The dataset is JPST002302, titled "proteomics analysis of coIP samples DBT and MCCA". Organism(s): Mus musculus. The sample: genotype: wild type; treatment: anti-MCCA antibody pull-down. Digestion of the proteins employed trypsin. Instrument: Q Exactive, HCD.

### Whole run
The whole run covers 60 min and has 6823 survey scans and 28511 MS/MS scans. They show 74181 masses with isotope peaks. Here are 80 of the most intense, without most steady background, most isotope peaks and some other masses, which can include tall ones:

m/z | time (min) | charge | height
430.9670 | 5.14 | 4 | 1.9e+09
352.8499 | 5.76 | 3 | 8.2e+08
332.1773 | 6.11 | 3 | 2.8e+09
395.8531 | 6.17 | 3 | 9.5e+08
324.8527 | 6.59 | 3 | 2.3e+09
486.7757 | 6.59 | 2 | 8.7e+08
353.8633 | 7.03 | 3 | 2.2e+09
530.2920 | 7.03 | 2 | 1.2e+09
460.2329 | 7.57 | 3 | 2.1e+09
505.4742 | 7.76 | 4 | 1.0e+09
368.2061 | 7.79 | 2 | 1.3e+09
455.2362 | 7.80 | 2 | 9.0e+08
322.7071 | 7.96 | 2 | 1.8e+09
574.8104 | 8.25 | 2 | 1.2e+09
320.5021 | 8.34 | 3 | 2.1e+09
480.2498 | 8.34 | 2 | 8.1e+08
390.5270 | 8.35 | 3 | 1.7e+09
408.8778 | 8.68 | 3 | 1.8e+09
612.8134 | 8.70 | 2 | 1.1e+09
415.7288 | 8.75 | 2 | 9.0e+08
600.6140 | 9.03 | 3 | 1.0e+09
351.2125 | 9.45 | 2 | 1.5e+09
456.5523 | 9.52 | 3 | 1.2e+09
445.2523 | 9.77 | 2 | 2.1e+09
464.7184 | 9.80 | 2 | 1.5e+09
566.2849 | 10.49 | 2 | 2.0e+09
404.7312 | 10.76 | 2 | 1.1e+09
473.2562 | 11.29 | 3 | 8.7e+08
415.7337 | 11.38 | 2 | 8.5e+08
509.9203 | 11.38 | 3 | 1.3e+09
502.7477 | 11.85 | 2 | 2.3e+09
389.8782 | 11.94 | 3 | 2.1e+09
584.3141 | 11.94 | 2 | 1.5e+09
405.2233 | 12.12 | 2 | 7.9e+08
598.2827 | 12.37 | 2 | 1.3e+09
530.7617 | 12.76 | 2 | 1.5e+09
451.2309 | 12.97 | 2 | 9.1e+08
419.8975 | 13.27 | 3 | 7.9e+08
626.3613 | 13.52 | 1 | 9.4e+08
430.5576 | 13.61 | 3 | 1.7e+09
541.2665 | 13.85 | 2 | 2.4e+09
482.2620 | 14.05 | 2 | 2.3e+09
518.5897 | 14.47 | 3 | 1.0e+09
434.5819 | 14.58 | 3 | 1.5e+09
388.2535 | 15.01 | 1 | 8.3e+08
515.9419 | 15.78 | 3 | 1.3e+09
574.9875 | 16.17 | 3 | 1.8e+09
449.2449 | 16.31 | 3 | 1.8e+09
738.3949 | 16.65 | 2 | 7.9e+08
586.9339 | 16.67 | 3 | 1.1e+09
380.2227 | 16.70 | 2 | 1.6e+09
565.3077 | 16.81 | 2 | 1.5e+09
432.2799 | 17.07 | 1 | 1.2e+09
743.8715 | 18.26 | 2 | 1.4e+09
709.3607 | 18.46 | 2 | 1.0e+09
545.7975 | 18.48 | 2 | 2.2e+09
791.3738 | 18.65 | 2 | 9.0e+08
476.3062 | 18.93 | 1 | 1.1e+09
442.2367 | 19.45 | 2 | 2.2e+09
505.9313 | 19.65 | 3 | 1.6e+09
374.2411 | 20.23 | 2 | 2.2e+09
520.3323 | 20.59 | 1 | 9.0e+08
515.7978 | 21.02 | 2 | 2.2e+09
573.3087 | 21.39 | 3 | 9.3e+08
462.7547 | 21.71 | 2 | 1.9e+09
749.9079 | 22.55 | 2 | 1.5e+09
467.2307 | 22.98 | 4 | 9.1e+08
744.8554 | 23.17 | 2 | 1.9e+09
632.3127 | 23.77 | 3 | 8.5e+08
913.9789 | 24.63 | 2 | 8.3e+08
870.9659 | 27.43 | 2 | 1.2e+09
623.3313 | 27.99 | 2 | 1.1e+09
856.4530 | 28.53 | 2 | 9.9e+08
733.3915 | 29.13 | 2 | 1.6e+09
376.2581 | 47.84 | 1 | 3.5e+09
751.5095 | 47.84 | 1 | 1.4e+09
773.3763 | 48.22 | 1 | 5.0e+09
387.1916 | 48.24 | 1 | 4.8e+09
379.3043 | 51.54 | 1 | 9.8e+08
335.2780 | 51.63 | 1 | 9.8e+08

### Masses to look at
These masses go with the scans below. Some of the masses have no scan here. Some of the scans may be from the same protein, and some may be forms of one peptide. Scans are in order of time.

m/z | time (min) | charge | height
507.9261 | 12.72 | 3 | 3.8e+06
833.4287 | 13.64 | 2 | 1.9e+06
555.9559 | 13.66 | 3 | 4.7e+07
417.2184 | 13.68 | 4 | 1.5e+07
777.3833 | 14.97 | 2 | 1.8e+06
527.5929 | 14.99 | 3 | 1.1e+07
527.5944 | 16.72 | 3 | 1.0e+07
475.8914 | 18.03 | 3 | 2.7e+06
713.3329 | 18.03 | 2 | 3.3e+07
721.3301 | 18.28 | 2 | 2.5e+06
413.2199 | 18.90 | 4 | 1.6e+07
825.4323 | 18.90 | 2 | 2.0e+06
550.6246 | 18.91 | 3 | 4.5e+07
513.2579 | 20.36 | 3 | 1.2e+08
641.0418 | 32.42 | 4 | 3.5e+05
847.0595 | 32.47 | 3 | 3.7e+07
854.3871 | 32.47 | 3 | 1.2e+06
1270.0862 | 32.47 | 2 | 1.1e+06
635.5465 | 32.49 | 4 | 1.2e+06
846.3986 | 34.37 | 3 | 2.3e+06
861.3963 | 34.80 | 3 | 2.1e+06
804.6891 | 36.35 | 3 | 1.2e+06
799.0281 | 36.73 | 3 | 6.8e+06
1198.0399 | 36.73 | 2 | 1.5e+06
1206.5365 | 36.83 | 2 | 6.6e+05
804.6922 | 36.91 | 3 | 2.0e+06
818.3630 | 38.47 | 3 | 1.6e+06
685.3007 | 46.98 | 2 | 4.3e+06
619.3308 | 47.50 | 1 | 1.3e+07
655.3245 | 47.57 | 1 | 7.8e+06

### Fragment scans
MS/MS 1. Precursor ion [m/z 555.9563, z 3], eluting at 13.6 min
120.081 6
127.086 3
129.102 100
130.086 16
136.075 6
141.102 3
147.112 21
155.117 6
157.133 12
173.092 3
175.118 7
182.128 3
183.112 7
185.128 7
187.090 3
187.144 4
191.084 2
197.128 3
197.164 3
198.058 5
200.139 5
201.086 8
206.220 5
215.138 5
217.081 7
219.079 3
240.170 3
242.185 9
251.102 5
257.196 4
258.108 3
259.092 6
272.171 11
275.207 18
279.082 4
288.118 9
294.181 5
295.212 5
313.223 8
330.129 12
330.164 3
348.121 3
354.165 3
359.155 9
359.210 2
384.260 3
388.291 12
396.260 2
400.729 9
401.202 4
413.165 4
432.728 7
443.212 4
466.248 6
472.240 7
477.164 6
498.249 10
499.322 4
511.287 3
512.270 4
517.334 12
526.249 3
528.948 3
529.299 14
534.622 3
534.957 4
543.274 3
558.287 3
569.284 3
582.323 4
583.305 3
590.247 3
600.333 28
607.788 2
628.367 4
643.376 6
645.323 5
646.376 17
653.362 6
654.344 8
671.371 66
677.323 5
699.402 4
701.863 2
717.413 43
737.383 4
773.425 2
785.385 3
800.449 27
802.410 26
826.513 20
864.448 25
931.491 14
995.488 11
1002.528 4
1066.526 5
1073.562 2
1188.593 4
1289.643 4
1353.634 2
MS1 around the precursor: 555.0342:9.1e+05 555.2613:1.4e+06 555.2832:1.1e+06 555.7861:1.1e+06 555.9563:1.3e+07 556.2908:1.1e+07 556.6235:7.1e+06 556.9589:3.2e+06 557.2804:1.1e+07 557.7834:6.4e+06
Putative peptide: KAITDAAMM(ox)AEELKK
Reliability: firm
From: Myosin-6 (Myh6, Q02566) (or a close relative)
Fragment annotation: y1-18 at 129.102, y1-17 at 130.086, y1 at 147.112, internal AI-28 at 157.133, internal AE-28 at 173.092, b2-18 at 182.128, b2-17 at 183.112, internal AI at 185.128, internal IT-28 at 187.144, internal M(ox)A-28 at 191.084, internal IT-18 at 197.128, b2 at 200.139, internal AE at 201.086, internal IT at 215.138, internal TD at 217.081, internal M(ox)A at 219.079, internal LK at 242.185, y2-18 at 257.196, internal DAA at 258.108, internal EE at 259.092, y2 at 275.207, internal MM(ox) at 279.082, internal TDA at 288.118, b3-18 at 295.212, b3 at 313.223, internal AEE at 330.129, internal ITD at 330.164, internal M(ox)AE at 348.121, internal TDAA at 359.155, y6^2+ at 359.210, y3 at 388.291, b4-18 at 396.260, y7-64^2+ at 400.729, internal AITD at 401.202, y7^2+ at 432.728, internal AEEL at 443.212, y8-64^2+ at 466.248, internal M(ox)AEE at 477.164, y8^2+ at 498.249, y4-18 at 499.322, b5-18 at 511.287, b5-17 at 512.270, y4 at 517.334, b5 at 529.299, p-64^3+ at 534.622, p-64^3+ 13C at 534.957, y10^2+ at 569.284, b6-18 at 582.323, b6-17 at 583.305, b6 at 600.333, y5-18 at 628.367, a7 at 643.376, y12-64^2+ at 645.323, y5 at 646.376, b7-18 at 653.362, b7-17 at 654.344, b7 at 671.371, y12^2+ at 677.323, y6-18 at 699.402, y6 at 717.413, b8-17 at 785.385, y7-64 at 800.449, b8 at 802.410, y7 at 864.448, y8-64 at 931.491, y8 at 995.488, y9-64 at 1002.528, y9 at 1066.526, y10-64 at 1073.562, y11-64 at 1188.593, y12-64 at 1289.643, y12 at 1353.634

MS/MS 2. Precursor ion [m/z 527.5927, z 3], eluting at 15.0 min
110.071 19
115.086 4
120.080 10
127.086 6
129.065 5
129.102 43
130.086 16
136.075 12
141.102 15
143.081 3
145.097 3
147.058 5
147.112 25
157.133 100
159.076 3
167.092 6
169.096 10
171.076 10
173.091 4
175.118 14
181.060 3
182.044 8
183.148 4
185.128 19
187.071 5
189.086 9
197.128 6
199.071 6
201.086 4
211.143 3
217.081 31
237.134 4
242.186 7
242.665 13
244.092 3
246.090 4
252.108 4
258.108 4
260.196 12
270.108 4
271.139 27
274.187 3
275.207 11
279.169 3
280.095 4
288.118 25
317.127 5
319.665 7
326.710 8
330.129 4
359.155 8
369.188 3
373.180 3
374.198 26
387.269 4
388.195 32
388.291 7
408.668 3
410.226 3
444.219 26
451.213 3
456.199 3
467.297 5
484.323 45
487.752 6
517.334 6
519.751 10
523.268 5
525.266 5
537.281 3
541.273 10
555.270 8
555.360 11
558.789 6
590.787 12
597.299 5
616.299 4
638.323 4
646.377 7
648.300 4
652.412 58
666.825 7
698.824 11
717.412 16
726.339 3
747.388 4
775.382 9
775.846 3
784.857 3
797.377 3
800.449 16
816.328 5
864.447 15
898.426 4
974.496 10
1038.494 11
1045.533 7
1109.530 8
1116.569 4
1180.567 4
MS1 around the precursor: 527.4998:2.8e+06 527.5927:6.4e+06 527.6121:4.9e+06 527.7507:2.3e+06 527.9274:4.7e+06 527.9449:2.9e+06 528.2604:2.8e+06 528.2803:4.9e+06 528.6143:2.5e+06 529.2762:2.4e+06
Putative peptide: unknown

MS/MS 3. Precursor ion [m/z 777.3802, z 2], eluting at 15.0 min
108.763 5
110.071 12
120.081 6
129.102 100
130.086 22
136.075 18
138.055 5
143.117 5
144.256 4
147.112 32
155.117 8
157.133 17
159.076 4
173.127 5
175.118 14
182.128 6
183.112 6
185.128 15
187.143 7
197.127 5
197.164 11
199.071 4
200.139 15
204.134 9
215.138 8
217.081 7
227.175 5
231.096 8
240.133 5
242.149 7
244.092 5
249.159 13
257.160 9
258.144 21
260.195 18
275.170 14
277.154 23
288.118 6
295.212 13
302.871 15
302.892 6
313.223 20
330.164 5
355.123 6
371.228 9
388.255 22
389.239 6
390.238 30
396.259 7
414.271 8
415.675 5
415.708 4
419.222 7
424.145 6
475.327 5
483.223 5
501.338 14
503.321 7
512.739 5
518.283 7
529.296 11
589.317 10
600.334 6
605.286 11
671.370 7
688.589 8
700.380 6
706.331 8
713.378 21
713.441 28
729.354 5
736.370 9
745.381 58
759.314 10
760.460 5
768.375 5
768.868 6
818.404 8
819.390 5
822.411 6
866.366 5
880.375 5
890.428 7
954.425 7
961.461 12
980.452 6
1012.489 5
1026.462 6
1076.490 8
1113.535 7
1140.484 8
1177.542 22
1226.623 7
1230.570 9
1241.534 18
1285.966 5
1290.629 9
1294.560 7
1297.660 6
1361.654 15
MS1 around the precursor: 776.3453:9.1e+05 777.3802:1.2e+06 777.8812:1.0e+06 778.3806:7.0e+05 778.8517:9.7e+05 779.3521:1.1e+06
Compared with scan 1, the neutral mass is about 112.10 Da lighter. The peaks in common include scan 1's b2, b3, b5, b6, b7 and y1. Moved by the same mass: scan 1's y9 to 954.425 (y8 here), y12 to 1241.534 (y11 here).
Putative peptide: KAITDAAM(ox)M(ox)AEELK
Reliability: firm
From: Myosin-6 (Myh6, Q02566) (or a close relative)
Fragment annotation: y1-18 at 129.102, y1-17 at 130.086, y1 at 147.112, b2-18 at 182.128, b2-17 at 183.112, b2 at 200.139, y2 at 260.195, internal TDA at 288.118, b3-18 at 295.212, b3 at 313.223, internal ITD at 330.164, y3-18 at 371.228, y3 at 389.239, b4-18 at 396.259, b4 at 414.271, b9^2+ at 483.223, y4 at 518.283, b5 at 529.296, y5 at 589.317, b6 at 600.334, b7 at 671.370, p-64^2+ at 745.381, p-18^2+ at 768.375, p-17^2+ at 768.868, b8 at 818.404, y7-64 at 819.390, y7-17 at 866.366, y8-64 at 890.428, y8 at 954.425, y9-64 at 961.461, y10-64 at 1076.490, y10 at 1140.484, y11-64 at 1177.542, b12-64 at 1230.570, y11 at 1241.534, y12-64 at 1290.629, b12 at 1294.560, y13-64 at 1361.654

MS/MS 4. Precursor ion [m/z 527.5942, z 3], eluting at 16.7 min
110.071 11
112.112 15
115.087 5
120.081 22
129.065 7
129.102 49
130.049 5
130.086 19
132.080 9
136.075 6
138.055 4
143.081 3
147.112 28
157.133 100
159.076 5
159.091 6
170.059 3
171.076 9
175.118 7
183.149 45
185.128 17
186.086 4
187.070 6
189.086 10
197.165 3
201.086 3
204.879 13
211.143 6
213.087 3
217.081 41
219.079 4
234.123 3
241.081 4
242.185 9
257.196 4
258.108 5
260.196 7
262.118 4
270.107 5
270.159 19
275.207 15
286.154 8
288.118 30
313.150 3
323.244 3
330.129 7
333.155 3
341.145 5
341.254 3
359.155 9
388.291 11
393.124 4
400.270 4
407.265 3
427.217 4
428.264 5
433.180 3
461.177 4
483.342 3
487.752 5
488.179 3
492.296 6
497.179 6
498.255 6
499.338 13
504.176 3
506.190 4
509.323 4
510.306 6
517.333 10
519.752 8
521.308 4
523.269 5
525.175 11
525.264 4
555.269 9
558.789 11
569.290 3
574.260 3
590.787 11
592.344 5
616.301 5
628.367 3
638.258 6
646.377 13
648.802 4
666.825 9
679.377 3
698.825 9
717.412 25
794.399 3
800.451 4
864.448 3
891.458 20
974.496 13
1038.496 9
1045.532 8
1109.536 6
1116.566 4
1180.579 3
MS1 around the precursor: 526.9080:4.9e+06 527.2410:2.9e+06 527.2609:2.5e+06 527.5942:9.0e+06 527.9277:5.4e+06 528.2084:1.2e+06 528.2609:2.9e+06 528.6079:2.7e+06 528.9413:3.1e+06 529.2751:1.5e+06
Putative peptide: none found

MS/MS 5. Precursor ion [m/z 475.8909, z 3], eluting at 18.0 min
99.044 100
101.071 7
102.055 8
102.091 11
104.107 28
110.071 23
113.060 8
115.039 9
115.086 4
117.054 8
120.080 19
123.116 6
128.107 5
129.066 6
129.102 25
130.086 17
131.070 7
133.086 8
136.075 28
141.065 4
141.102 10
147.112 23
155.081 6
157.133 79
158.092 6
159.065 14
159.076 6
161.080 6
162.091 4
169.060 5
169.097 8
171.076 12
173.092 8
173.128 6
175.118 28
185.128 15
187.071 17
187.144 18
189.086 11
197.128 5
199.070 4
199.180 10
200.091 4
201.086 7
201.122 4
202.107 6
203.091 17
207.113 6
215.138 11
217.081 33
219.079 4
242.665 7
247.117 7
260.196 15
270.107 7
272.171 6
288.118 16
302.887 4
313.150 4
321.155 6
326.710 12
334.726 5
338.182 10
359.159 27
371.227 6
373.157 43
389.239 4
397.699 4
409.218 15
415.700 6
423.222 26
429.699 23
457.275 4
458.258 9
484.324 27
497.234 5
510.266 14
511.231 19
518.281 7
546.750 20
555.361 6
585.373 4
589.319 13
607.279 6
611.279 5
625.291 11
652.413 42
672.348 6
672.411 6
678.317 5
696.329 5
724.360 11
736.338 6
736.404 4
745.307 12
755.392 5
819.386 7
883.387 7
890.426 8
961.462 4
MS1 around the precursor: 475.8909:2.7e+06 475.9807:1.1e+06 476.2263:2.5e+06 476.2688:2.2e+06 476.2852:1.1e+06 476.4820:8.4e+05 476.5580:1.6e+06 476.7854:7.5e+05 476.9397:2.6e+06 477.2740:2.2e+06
Compared with scan 3, this peptide measures about 128.09 Da lighter. Recurring here: scan 3's y1, y2, y3, y4 and y5. Shifted by that mass: that scan's b3 to 185.128 (b2 here).
Putative peptide: AITDAAM(ox)M(ox)AEELK
Reliability: good
From: Myosin-6 (Myh6, Q02566) (or a close relative)
Fragment annotation: Imm-E at 102.055, y1-18 at 129.102, y1-17 at 130.086, y1 at 147.112, a2 at 157.133, b2 at 185.128, y2 at 260.196, y3-18 at 371.227, y3 at 389.239, y4 at 518.281, y5 at 589.319, y7-64 at 819.386, y7 at 883.387, y8-64 at 890.426, y9-64 at 961.462
Likely also present: HEM(ox)PPHIYAIADTAYR [z=4] - y1 at 175.118, y2 at 338.182, y3 at 409.218, y4 at 510.266, y5 at 625.291, y6 at 696.329, b6 at 745.307

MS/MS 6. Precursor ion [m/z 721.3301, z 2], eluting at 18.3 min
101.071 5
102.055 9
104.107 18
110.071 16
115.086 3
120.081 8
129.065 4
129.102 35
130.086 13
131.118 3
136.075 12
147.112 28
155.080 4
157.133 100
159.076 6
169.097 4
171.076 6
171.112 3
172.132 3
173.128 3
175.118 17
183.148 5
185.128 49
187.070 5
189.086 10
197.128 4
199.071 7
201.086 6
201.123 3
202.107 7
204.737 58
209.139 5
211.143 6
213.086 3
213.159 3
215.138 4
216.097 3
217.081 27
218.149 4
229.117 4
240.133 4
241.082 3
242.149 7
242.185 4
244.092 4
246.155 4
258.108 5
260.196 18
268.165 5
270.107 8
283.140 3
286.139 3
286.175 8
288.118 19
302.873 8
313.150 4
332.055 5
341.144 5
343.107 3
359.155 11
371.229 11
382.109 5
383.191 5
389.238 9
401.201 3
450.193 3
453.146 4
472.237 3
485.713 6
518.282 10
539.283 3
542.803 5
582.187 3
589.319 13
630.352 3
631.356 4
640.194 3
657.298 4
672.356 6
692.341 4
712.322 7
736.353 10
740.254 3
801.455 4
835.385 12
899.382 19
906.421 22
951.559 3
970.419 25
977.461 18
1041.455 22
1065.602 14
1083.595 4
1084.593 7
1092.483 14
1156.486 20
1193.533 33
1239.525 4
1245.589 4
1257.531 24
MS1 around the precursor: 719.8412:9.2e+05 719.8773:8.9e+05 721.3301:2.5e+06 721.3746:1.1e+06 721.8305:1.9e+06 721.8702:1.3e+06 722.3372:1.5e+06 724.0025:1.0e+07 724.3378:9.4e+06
Compared with scan 5, the neutral mass is about 15.99 Da heavier. The peaks in common include that scan's b2, y1, y2, y3, y4 and y5. Moved by the same mass: scan 5's y7 to 899.382.
Putative peptide: AITDAAM(diox)M(ox)AEELK
Reliability: good
From: Myosin-6 (Myh6, Q02566) (or a close relative)
Fragment annotation: Imm-E at 102.055, y1-18 at 129.102, y1-17 at 130.086, y1 at 147.112, a2 at 157.133, internal DA-28 at 159.076, b2 at 185.128, internal DA at 187.070, internal TD-28 at 189.086, internal IT-18 at 197.128, internal TD-18 at 199.071, internal AE at 201.086, internal IT at 215.138, internal TD at 217.081, y2-18 at 242.185, internal DAA at 258.108, y2 at 260.196, b3-18 at 268.165, internal TDA-18 at 270.107, b3 at 286.175, internal TDA at 288.118, internal TDAA at 359.155, y3-18 at 371.229, internal AM(diox)M(ox) at 382.109, b4-18 at 383.191, y3 at 389.238, b4 at 401.201, y7^2+ at 450.193, internal AAM(diox)M(ox) at 453.146, b5 at 472.237, y8^2+ at 485.713, y4 at 518.282, y5 at 589.319, y6-64 at 672.356, p-18^2+ at 712.322, y6 at 736.353, y7-64 at 835.385, y7 at 899.382, y8-64 at 906.421, y8 at 970.419, y9-64 at 977.461, y9 at 1041.455, y10-64 at 1092.483, y10 at 1156.486, y11-64 at 1193.533, y11-18 at 1239.525, y11 at 1257.531

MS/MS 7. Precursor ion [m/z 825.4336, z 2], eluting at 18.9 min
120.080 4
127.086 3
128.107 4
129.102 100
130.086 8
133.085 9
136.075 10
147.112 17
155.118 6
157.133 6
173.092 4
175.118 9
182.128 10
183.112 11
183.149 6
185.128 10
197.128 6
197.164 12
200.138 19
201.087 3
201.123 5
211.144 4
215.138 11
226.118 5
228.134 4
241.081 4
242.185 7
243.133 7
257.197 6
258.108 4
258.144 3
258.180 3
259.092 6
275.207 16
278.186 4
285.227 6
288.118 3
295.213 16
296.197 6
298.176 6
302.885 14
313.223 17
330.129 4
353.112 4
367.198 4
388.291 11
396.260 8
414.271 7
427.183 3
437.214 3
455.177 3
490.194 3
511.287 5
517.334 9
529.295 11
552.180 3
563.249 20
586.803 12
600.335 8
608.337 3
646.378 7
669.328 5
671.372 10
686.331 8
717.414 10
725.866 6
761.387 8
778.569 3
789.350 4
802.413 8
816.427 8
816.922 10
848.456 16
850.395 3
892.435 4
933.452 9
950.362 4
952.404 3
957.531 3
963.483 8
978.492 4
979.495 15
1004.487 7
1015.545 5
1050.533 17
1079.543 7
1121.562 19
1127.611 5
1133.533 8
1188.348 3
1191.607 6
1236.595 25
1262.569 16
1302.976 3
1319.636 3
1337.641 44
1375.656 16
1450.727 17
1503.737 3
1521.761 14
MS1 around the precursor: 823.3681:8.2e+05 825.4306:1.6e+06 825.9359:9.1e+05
Relative to scan 1, the neutral mass is about 15.99 Da lighter. Shared peaks include that scan's b7, b8, y1, y2, y3, y4, y5 and y6. Moved by the same mass, divided by the ion's charge: scan 1's y7 to 848.456, y8 to 979.495, y9 to 1050.533, y12 to 1337.641, y12^2+ to 669.328.
Putative peptide: KAITDAAMMAEELKK
Reliability: firm
From: Myosin-6 (Myh6, Q02566) (or a close relative)
Fragment annotation: y1-18 at 129.102, y1-17 at 130.086, y1 at 147.112, internal AI-28 at 157.133, internal AE-28 at 173.092, b2-18 at 182.128, b2-17 at 183.112, internal AI at 185.128, internal IT-18 at 197.128, b2 at 200.138, internal AE at 201.087, internal IT at 215.138, internal EE-18 at 241.081, internal LK at 242.185, internal EL at 243.133, y2-18 at 257.197, internal DAA at 258.108, y2-17 at 258.180, internal EE at 259.092, y2 at 275.207, a3 at 285.227, internal TDA at 288.118, b3-18 at 295.213, b3-17 at 296.197, b3 at 313.223, internal AEE at 330.129, y3 at 388.291, b4-18 at 396.260, b4 at 414.271, b5-18 at 511.287, y4 at 517.334, b5 at 529.295, b6 at 600.335, y5 at 646.378, y12^2+ at 669.328, b7 at 671.372, y6 at 717.414, y13^2+ at 725.866, y14^2+ at 761.387, b8 at 802.413, p-18^2+ at 816.427, p-17^2+ at 816.922, y7 at 848.456, b9 at 933.452, y8 at 979.495, b10 at 1004.487, y9 at 1050.533, y10 at 1121.562, b11 at 1133.533, y11 at 1236.595, b12 at 1262.569, y12-18 at 1319.636, y12 at 1337.641, b13 at 1375.656, y13 at 1450.727, b14 at 1503.737, y14 at 1521.761

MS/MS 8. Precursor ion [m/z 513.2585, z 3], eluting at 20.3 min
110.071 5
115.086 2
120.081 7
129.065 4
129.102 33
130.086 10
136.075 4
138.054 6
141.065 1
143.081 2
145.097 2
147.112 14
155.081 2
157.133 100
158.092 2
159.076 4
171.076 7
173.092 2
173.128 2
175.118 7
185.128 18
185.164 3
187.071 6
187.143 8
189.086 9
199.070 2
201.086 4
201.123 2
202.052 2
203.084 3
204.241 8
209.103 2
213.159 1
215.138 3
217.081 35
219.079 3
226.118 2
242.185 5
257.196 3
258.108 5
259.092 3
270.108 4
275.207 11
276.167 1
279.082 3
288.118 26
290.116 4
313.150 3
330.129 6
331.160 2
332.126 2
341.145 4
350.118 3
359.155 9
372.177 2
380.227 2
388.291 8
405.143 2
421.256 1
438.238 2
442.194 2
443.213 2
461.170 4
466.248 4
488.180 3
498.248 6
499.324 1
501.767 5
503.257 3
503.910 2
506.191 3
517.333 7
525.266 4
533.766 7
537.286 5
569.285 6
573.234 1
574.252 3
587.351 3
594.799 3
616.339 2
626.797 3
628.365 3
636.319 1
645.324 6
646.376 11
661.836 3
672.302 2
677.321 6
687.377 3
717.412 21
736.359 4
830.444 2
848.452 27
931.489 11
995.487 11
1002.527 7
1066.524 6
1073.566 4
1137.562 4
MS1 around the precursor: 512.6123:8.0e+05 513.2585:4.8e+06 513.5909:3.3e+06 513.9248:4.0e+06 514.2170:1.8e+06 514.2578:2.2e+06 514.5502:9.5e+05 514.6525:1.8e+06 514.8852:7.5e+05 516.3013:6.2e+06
Compared with scan 5, this peptide measures about 112.10 Da heavier. The peaks in common include scan 5's b2 and y1. Shifted by that mass: that scan's y7 to 995.487 (y8 here).
Putative peptide: AITDAAM(ox)MAEELKK
Reliability: firm
From: Myosin-6 (Myh6, Q02566) (or a close relative)
Fragment annotation: internal AA-28 at 115.086, y1-18 at 129.102, y1-17 at 130.086, internal AA at 143.081, y1 at 147.112, a2 at 157.133, internal DA-28 at 159.076, internal AE-28 at 173.092, b2 at 185.128, internal DA at 187.071, internal IT-28 at 187.143, internal TD-28 at 189.086, internal TD-18 at 199.070, internal AE at 201.086, internal MA at 203.084, internal IT at 215.138, internal TD at 217.081, internal AM(ox) at 219.079, internal LK at 242.185, y2-18 at 257.196, internal DAA at 258.108, internal EE at 259.092, internal TDA-18 at 270.108, y2 at 275.207, internal M(ox)M at 279.082, internal TDA at 288.118, internal AAM(ox) at 290.116, internal AEE at 330.129, internal MAE at 332.126, internal AM(ox)M at 350.118, internal TDAA at 359.155, internal EEL at 372.177, y3 at 388.291, internal DAAM(ox) at 405.143, internal AEEL at 443.213, internal MAEE at 461.170, y8-64^2+ at 466.248, y8^2+ at 498.248, y4-18 at 499.324, y9-64^2+ at 501.767, y4 at 517.333, b6-18 at 525.266, y9^2+ at 533.766, y10-64^2+ at 537.286, y10^2+ at 569.285, y11-64^2+ at 594.799, y11^2+ at 626.797, y5-18 at 628.365, y12-64^2+ at 645.324, y5 at 646.376, b7-18 at 672.302, y12^2+ at 677.321, y6 at 717.412, y7-18 at 830.444, y7 at 848.452, y8-64 at 931.489, y8 at 995.487, y9-64 at 1002.527, y9 at 1066.524, y10-64 at 1073.566, y10 at 1137.562

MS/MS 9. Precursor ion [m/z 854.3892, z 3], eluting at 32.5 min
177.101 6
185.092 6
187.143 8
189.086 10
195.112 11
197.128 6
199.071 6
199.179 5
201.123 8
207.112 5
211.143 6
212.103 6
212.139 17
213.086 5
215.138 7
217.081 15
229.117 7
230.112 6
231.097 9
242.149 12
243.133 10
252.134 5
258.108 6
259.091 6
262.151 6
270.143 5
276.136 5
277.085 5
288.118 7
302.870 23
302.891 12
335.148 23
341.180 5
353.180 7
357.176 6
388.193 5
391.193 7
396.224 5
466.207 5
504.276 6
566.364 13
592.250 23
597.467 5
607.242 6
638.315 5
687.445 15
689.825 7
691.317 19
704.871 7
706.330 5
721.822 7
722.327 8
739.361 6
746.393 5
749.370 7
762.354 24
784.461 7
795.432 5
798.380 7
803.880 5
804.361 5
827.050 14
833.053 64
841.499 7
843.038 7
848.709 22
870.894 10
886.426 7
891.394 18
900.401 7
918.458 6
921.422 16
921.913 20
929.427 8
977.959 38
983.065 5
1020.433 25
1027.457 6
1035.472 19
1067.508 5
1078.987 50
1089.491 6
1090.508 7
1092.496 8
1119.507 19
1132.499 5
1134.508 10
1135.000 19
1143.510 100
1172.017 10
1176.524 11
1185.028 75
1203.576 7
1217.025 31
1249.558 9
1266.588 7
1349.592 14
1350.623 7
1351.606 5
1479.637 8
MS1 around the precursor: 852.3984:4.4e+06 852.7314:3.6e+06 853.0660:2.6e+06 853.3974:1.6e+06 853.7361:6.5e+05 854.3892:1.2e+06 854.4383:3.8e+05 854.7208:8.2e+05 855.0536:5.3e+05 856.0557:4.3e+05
Putative peptide: KM(ox)ESDLTQLQTEVEEAVQEC(cam)R with a sodium ion in place of a proton (+21.982 Da) (unlocalised)
Reliability: good
From: Myosin-6 (Myh6, Q02566)
Fragment annotation: internal LT-28 at 187.143, internal ES-28 at 189.086, internal LT-18 at 197.128, internal ES-18 at 199.071, internal DL-28 at 201.123, internal TQ-18 at 212.103, b2-64 at 212.139, internal LT at 215.138, internal ES at 217.081, internal DL at 229.117, internal TQ at 230.112, internal EE-28 at 231.097, internal QL at 242.149, internal QE at 258.108, internal EE at 259.091, b2 at 276.136, internal M(ox)E at 277.085, y4-17^2+ at 288.118, y2 at 335.148, b3-64 at 341.180, internal VQE at 357.176, b8-18^2+ at 466.207, y4 at 592.250, b5 at 607.242, y5 at 691.317, b12^2+ at 721.822, b12^2+ 13C at 722.327, y6 at 762.354, p-64^3+ at 833.053, p-17^3+ at 848.709, y14^2+ at 870.894, y7 at 891.394, b15^2+ at 900.401, y15^2+ at 921.422, y16^2+ at 977.959, y8 at 1020.433, y17^2+ at 1035.472, y18^2+ at 1078.987, y9 at 1119.507, y19-18^2+ at 1134.508, y19-17^2+ at 1135.000, y19^2+ at 1143.510, y20-64^2+ at 1185.028, y20^2+ at 1217.025

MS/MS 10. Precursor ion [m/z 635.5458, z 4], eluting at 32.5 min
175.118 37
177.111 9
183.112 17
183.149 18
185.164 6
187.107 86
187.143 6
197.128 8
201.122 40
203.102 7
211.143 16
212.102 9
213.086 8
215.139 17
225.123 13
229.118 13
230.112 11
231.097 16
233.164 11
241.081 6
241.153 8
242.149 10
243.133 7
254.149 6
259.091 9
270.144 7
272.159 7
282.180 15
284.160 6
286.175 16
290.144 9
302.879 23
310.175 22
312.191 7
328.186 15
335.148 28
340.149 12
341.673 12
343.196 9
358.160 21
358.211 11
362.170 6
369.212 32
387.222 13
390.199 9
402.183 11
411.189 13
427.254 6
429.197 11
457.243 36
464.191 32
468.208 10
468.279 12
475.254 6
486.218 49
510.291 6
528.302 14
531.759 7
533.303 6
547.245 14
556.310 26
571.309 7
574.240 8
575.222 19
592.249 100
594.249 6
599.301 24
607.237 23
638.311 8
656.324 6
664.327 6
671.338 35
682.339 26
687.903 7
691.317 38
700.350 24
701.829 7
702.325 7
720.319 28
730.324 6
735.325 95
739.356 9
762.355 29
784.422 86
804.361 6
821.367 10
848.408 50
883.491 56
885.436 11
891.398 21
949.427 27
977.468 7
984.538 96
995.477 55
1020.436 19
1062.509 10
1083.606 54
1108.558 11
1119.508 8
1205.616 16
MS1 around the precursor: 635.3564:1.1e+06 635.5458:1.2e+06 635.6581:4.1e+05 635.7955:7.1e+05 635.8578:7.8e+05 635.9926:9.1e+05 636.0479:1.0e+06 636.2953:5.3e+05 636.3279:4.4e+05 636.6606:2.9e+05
Compared with scan 9, this peptide measures about 21.99 Da lighter. The peaks in common include scan 9's b5, y2, y4, y5, y6, y7, y8 and y9.
Putative peptide: KM(ox)ESDLTQLQTEVEEAVQEC(cam)R
Reliability: firm
From: Myosin-6 (Myh6, Q02566)
Fragment annotation: y1 at 175.118, y2 at 335.148, internal EVE-18 at 340.149, internal LTQ at 343.196, internal EVE at 358.160, b7-18^2+ at 402.183, b7^2+ at 411.189, internal VEEA at 429.197, y3 at 464.191, b9^2+ at 531.759, y4-18 at 574.240, y4-17 at 575.222, y4 at 592.249, b5 at 607.237, b6-64 at 656.324, y5 at 691.317, b12-18^2+ at 701.829, b12-18^2+ 13C at 702.325, b6 at 720.319, y12-18^2+ at 730.324, y6 at 762.355, b7 at 821.367, y7 at 891.398, b8 at 949.427, y8 at 1020.436, b9 at 1062.509, y9 at 1119.508

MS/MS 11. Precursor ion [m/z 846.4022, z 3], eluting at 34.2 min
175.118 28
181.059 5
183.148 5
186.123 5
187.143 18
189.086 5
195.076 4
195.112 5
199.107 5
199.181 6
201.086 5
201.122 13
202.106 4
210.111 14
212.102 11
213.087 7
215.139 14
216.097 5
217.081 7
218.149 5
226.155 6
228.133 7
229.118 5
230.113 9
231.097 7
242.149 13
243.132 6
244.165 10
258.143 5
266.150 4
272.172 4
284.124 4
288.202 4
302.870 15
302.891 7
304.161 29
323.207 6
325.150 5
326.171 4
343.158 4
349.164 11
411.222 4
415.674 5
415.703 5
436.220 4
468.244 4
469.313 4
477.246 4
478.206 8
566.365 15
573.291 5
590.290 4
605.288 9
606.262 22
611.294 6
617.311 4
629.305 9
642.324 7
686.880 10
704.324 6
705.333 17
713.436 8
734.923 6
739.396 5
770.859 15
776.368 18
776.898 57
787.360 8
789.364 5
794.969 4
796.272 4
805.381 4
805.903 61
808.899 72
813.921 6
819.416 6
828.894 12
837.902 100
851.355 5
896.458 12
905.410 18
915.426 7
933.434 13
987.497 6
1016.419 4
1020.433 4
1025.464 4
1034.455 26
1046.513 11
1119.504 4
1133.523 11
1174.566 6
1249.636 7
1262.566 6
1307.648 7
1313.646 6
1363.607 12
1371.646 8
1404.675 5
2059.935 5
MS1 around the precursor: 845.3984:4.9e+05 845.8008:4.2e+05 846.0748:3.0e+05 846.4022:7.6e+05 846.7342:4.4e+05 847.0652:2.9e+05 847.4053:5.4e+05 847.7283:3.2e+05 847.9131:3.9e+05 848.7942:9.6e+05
Putative peptide: KMESDLTQLQTEVEEAVQEC(pam)R
Reliability: good
From: Myosin-6 (Myh6, Q02566)
Fragment annotation: y1 at 175.118, y3-17^2+ at 231.097, y2 at 349.164, y3 at 478.206, y4 at 606.262, b11-18^2+ at 629.305, b6 at 704.324, y5 at 705.333, y6 at 776.368, b7-18 at 787.360, b7 at 805.381, y7 at 905.410, b8-18 at 915.426, b8 at 933.434, y8 at 1034.455, b9 at 1046.513, y9 at 1133.523, b10 at 1174.566, y10 at 1262.566, y11 at 1363.607, b12 at 1404.675

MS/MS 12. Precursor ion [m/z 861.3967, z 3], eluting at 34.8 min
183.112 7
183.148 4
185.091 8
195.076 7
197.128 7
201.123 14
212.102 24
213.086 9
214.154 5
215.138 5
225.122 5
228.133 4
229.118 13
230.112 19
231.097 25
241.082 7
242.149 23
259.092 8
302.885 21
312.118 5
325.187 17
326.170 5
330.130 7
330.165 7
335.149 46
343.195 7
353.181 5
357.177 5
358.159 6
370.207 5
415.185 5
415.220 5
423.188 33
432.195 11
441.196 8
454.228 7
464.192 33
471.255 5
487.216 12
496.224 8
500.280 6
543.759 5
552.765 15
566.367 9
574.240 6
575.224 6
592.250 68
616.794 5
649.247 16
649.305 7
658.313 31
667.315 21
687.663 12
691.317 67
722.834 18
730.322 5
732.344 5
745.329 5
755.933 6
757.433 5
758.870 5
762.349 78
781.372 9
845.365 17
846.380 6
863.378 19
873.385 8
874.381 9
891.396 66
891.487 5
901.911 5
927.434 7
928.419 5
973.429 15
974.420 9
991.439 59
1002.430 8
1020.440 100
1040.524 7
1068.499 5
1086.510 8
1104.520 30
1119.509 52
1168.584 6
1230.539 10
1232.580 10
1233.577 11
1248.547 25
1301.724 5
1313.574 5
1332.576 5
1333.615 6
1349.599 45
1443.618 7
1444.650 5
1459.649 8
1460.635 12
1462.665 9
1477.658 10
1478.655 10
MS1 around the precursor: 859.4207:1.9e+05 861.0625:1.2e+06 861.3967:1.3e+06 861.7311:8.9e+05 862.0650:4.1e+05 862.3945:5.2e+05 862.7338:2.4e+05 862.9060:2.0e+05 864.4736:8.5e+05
Compared with scan 10, this peptide measures about 43.01 Da heavier. Recurring here: that scan's y2, y3, y4, y5, y6, y7, y8 and y9.
Putative peptide: K(carb)M(ox)ESDLTQLQTEVEEAVQEC(cam)R
Reliability: fair
Lower-ranked matches: (carb)-KM(ox)ESDLTQLQTEVEEAVQEC(cam)R, speculative
The peaks do not settle the modification site.
From: Myosin-6 (Myh6, Q02566)
Fragment annotation (top candidate): internal LT-18 at 197.128, internal DL-28 at 201.123, internal TQ-18 at 212.102, internal TE-18 at 213.086, internal QL-28 at 214.154, internal LT at 215.138, internal VQ at 228.133, internal DL at 229.118, internal TQ at 230.112, internal TE at 231.097, internal EE-18 at 241.082, internal QL at 242.149, internal EE at 259.092, internal EEA-18 at 312.118, internal LTQ-18 at 325.187, internal EEA at 330.130, internal DLT at 330.165, y2 at 335.149, internal LTQ at 343.195, internal VQE at 357.177, internal EVE at 358.159, internal QLQ at 370.207, y3 at 464.192, internal TQLQ at 471.255, y4-18 at 574.240, y4-17 at 575.224, y4 at 592.250, y5 at 691.317, y12-18^2+ at 730.322, y6 at 762.349, y7-18 at 873.385, y7 at 891.396, b15-18^2+ at 901.911, b8-18 at 974.420, y8-18 at 1002.430, y8 at 1020.440, y9 at 1119.509, y10-18 at 1230.539, b10 at 1233.577, y10 at 1248.547, y11-17 at 1332.576, y11 at 1349.599, y12-18 at 1459.649, y12-17 at 1460.635, y12 at 1477.658, y12 13C at 1478.655

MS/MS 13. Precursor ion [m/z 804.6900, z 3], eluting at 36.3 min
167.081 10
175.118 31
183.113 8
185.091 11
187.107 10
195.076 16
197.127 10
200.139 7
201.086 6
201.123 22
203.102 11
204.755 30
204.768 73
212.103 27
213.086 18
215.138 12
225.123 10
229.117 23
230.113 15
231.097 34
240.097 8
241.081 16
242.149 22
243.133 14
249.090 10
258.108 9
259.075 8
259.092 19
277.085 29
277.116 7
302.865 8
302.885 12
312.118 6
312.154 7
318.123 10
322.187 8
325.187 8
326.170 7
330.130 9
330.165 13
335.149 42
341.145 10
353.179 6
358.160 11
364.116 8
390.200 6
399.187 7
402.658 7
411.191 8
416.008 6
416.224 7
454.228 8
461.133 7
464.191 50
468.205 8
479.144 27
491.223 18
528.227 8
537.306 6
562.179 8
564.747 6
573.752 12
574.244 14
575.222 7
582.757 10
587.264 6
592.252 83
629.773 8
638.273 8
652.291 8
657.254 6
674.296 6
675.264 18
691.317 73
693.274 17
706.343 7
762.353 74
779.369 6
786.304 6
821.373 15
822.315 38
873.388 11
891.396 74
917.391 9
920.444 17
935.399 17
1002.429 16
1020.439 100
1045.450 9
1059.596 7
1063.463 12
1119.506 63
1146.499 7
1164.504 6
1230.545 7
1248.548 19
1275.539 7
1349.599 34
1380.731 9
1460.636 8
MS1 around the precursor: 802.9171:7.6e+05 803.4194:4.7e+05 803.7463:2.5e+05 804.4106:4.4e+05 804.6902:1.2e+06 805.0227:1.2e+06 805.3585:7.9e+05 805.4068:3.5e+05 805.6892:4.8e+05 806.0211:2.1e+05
Against scan 10, this peptide measures about 127.11 Da lighter. Shared peaks include that scan's y2, y3, y4, y5, y6, y7, y8 and y9. Shifted by that mass: scan 10's b8 to 822.315 (b7 here), b9 to 935.399 (b8 here).
Putative peptide: M(ox)ESDLTQ(deam)LQTEVEEAVQEC(cam)R
Reliability: firm
From: Myosin-6 (Myh6, Q02566)
Fragment annotation: y1 at 175.118, internal LT-18 at 197.127, internal EA at 201.086, internal DL-28 at 201.123, internal TQ(deam)-28 at 203.102, internal QT-18 at 212.103, b2-64 at 213.086, internal LT at 215.138, internal DL at 229.117, internal QT at 230.113, internal TQ(deam) at 231.097, internal QE-18 at 240.097, internal EE-18 at 241.081, internal LQ at 242.149, internal Q(deam)L at 243.133, a2 at 249.090, internal QE at 258.108, b2-18 at 259.075, internal EE at 259.092, b2 at 277.085, internal EEA-18 at 312.118, internal DLT-18 at 312.154, y2-17 at 318.123, internal EEA at 330.130, internal DLT at 330.165, y2 at 335.149, internal EVE at 358.160, b3 at 364.116, b4-18 at 461.133, y3 at 464.191, b4 at 479.144, b5-64 at 528.227, y4-18 at 574.244, y4-17 at 575.222, y4 at 592.252, y5-17 at 674.296, b6-18 at 675.264, y5 at 691.317, b6 at 693.274, y6 at 762.353, b7 at 822.315, y7-18 at 873.388, y7 at 891.396, b8-18 at 917.391, b8 at 935.399, y8-18 at 1002.429, y8 at 1020.439, b9-18 at 1045.450, b9 at 1063.463, y9 at 1119.506, b10-18 at 1146.499, b10 at 1164.504, y10-18 at 1230.545, y10 at 1248.548, b11-18 at 1275.539, y11 at 1349.599, y12-17 at 1460.636

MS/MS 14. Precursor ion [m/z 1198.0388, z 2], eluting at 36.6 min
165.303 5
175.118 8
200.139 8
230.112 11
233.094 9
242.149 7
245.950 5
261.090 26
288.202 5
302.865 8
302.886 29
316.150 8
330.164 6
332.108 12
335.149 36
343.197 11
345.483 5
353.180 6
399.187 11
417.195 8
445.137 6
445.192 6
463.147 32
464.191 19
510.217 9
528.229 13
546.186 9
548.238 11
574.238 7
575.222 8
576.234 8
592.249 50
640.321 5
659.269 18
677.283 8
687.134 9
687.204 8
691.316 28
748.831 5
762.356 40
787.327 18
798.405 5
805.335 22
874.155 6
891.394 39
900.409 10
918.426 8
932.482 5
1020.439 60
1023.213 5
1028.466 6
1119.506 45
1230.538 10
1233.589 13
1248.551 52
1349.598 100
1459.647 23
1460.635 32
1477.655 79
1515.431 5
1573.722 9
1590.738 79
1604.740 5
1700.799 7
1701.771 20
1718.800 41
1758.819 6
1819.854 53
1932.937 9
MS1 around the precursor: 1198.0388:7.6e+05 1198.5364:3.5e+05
Against scan 13, this peptide measures about 16.99 Da lighter. Recurring here: that scan's y4, y5, y6, y7, y8, y9, y10 and y11. Shifted by that mass: that scan's b7 to 805.335, b8 to 918.426.
Putative peptide: MESDLTQLQTEVEEAVQEC(cam)R
Reliability: firm
From: Myosin-6 (Myh6, Q02566)
Fragment annotation: y1 at 175.118, internal TQ at 230.112, a2 at 233.094, internal QL at 242.149, b2 at 261.090, internal SDL at 316.150, internal DLT at 330.164, internal ESD at 332.108, y2 at 335.149, internal LTQ at 343.197, internal SDLT at 417.195, b4-18 at 445.137, internal ESDL at 445.192, b4 at 463.147, y3 at 464.191, a5 at 548.238, y4-18 at 574.238, y4-17 at 575.222, b5 at 576.234, y4 at 592.249, b6-18 at 659.269, b6 at 677.283, y5 at 691.316, y6 at 762.356, b7-18 at 787.327, b7 at 805.335, y7 at 891.394, b8-18 at 900.409, b8 at 918.426, y8 at 1020.439, b9-18 at 1028.466, y9 at 1119.506, y10-18 at 1230.538, y10 at 1248.551, y11 at 1349.598, y12-18 at 1459.647, y12-17 at 1460.635, y12 at 1477.655, y13-17 at 1573.722, y13 at 1590.738, y14-18 at 1700.799, y14-17 at 1701.771, y14 at 1718.800, y15 at 1819.854, y16 at 1932.937

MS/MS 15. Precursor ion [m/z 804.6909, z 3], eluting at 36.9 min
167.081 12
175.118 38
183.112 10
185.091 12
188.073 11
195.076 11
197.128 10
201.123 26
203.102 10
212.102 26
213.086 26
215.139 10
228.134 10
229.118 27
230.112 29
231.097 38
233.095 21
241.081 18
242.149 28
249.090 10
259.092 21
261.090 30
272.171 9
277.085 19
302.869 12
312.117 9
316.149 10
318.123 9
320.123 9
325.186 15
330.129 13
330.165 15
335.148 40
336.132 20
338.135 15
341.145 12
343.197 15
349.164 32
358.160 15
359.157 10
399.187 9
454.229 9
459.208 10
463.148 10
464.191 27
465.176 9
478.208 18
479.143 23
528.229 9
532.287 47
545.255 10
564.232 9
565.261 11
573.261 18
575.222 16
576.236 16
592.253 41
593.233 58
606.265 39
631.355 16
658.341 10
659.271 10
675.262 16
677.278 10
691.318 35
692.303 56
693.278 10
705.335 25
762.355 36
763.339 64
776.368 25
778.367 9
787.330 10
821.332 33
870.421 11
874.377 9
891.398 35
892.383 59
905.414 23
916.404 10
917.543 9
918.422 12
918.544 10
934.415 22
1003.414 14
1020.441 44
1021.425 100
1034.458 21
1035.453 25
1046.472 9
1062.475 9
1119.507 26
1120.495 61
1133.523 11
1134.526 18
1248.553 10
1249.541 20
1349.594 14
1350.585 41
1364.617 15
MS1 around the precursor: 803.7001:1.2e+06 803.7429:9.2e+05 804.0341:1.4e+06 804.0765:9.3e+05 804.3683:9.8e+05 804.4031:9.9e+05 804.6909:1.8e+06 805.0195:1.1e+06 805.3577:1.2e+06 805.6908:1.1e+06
Same precursor as scan 13. A modification may sit on another residue here, which would move the fragments between the two sites. The peaks in common include scan 13's b2, b4, b6, y1, y2 and y3.
Putative peptide: M(ox)ESDLTQLQTEVEEAVQ(deam)EC(cam)R
Reliability: good
From: Myosin-6 (Myh6, Q02566)
Fragment annotation: y1 at 175.118, b2-64 at 213.086, a2 at 249.090, b2 at 277.085, internal EEA-18 at 312.117, internal SDL at 316.149, y2-17 at 318.123, internal LTQ-18 at 325.186, internal EEA at 330.129, internal DLT at 330.165, y2 at 335.148, internal QTE-18 at 341.145, internal LTQ at 343.197, internal EVE at 358.160, internal QTE at 359.157, internal TEVE at 459.208, y3 at 464.191, b4 at 479.143, b5-64 at 528.229, y4-18 at 575.222, y4 at 593.233, b6-18 at 675.262, y5 at 692.303, b6 at 693.278, y6 at 763.339, b7 at 821.332, b8-64 at 870.421, y7-18 at 874.377, y7 at 892.383, b8-18 at 916.404, b8 at 934.415, y8-18 at 1003.414, y8 at 1021.425, b9 at 1062.475, y9 at 1120.495, y10 at 1249.541, y11 at 1350.585

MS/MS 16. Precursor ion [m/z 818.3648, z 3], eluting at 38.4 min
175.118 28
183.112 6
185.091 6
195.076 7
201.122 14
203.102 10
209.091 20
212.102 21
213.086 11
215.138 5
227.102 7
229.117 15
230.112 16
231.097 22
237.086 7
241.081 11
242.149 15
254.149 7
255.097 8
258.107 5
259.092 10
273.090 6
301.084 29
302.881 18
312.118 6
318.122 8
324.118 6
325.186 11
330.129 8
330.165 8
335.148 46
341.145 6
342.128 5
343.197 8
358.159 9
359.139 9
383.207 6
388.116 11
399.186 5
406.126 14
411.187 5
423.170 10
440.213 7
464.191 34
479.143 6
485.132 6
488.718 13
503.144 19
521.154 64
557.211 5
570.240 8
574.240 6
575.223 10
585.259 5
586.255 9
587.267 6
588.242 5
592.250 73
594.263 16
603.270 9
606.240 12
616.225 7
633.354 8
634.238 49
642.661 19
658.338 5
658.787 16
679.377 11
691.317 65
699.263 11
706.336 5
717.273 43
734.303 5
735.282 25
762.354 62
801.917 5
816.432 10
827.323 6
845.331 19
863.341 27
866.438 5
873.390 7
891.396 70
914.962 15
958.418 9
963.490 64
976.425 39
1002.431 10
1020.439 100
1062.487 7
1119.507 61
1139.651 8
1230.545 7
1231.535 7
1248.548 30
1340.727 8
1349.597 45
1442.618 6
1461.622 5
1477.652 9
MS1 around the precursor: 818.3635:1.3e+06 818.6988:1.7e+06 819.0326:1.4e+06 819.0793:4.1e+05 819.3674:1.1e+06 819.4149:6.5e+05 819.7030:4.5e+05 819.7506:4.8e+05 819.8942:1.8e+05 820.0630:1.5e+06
Compared with scan 15, this peptide measures about 41.02 Da heavier. Recurring here: scan 15's y1, y2 and y3.
Putative peptide: (ac)-M(ox)ESDLTQLQTEVEEAVQEC(cam)R
Reliability: fair
From: Myosin-6 (Myh6, Q02566), if the peptide is right
Fragment annotation: y1 at 175.118, internal DL-28 at 201.122, internal TE-28 at 203.102, internal TQ-18 at 212.102, internal TE-18 at 213.086, internal LT at 215.138, internal DL at 229.117, internal TQ at 230.112, internal TE at 231.097, internal EE-18 at 241.081, internal QL at 242.149, b2-64 at 255.097, internal QE at 258.107, internal EE at 259.092, b2-18 at 301.084, internal EEA-18 at 312.118, y2-17 at 318.122, internal LTQ-18 at 325.186, internal EEA at 330.129, internal DLT at 330.165, y2 at 335.148, b3-64 at 342.128, internal LTQ at 343.197, internal EVE at 358.159, b3-18 at 388.116, b3 at 406.126, y3 at 464.191, b4-18 at 503.144, b4 at 521.154, b5-64 at 570.240, y4-18 at 574.240, y4-17 at 575.223, y4 at 592.250, a5 at 606.240, b5-18 at 616.225, b5 at 634.238, y5 at 691.317, b6-18 at 717.273, b6 at 735.282, y6 at 762.354, b7-18 at 845.331, b7 at 863.341, y7-18 at 873.390, y7 at 891.396, b8-18 at 958.418, b8 at 976.425, y8-18 at 1002.431, y8 at 1020.439, y9 at 1119.507, y10-18 at 1230.545, y10 at 1248.548, y11 at 1349.597, y12 at 1477.652

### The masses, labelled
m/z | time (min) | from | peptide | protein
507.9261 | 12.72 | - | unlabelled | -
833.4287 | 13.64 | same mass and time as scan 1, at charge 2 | KAITDAAMM(ox)AEELKK | Myh6 (or a close relative)
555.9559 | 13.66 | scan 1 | KAITDAAMM(ox)AEELKK | Myh6 (or a close relative)
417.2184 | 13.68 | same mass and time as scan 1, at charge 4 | KAITDAAMM(ox)AEELKK | Myh6 (or a close relative)
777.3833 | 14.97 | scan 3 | KAITDAAM(ox)M(ox)AEELK | Myh6 (or a close relative)
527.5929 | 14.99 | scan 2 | unlabelled | -
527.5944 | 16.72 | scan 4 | unlabelled | -
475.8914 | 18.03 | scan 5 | AITDAAM(ox)M(ox)AEELK | Myh6 (or a close relative)
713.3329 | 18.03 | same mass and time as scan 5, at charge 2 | AITDAAM(ox)M(ox)AEELK | Myh6 (or a close relative)
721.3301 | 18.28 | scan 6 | AITDAAM(diox)M(ox)AEELK | Myh6 (or a close relative)
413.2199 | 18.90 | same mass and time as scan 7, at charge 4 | KAITDAAMMAEELKK | Myh6 (or a close relative)
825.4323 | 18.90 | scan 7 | KAITDAAMMAEELKK | Myh6 (or a close relative)
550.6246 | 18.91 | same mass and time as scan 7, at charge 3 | KAITDAAMMAEELKK | Myh6 (or a close relative)
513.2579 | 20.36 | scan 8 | AITDAAM(ox)MAEELKK | Myh6 (or a close relative)
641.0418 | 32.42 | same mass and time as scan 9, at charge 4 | KM(ox)ESDLTQLQTEVEEAVQEC(cam)R + a sodium ion in place of a proton (+21.982 Da) (site open) | Myh6
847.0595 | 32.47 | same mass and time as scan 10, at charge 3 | KM(ox)ESDLTQLQTEVEEAVQEC(cam)R | Myh6
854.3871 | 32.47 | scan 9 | KM(ox)ESDLTQLQTEVEEAVQEC(cam)R with a sodium ion in place of a proton (+21.982 Da); the site is not settled | Myh6
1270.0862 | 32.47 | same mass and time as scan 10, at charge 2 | KM(ox)ESDLTQLQTEVEEAVQEC(cam)R | Myh6
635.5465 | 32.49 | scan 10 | KM(ox)ESDLTQLQTEVEEAVQEC(cam)R | Myh6
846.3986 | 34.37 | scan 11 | KMESDLTQLQTEVEEAVQEC(pam)R | Myh6
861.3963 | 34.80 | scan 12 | K(carb)M(ox)ESDLTQLQTEVEEAVQEC(cam)R (site uncertain) | Myh6
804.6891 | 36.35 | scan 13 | M(ox)ESDLTQ(deam)LQTEVEEAVQEC(cam)R | Myh6
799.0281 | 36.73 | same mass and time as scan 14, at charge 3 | MESDLTQLQTEVEEAVQEC(cam)R | Myh6
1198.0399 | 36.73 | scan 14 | MESDLTQLQTEVEEAVQEC(cam)R | Myh6
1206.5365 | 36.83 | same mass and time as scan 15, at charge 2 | M(ox)ESDLTQLQTEVEEAVQ(deam)EC(cam)R | Myh6
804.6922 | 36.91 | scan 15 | M(ox)ESDLTQLQTEVEEAVQ(deam)EC(cam)R | Myh6
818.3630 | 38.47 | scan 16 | (ac)-M(ox)ESDLTQLQTEVEEAVQEC(cam)R (uncertain) | Myh6, if the peptide is right
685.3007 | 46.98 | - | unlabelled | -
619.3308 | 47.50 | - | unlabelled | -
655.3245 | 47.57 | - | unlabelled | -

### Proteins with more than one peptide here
- Scans 1, 3, 5, 6, 7, 8, 9, 10, 11, 12, 13, 14 and 15: 6 peptides of Myosin-6 (Myh6, Q02566). These scans cover residues 1731-1751 and 1759-1773 of its 1938 residues. 4 of the peptides could also come from a close relative. Scan 16 may belong here too.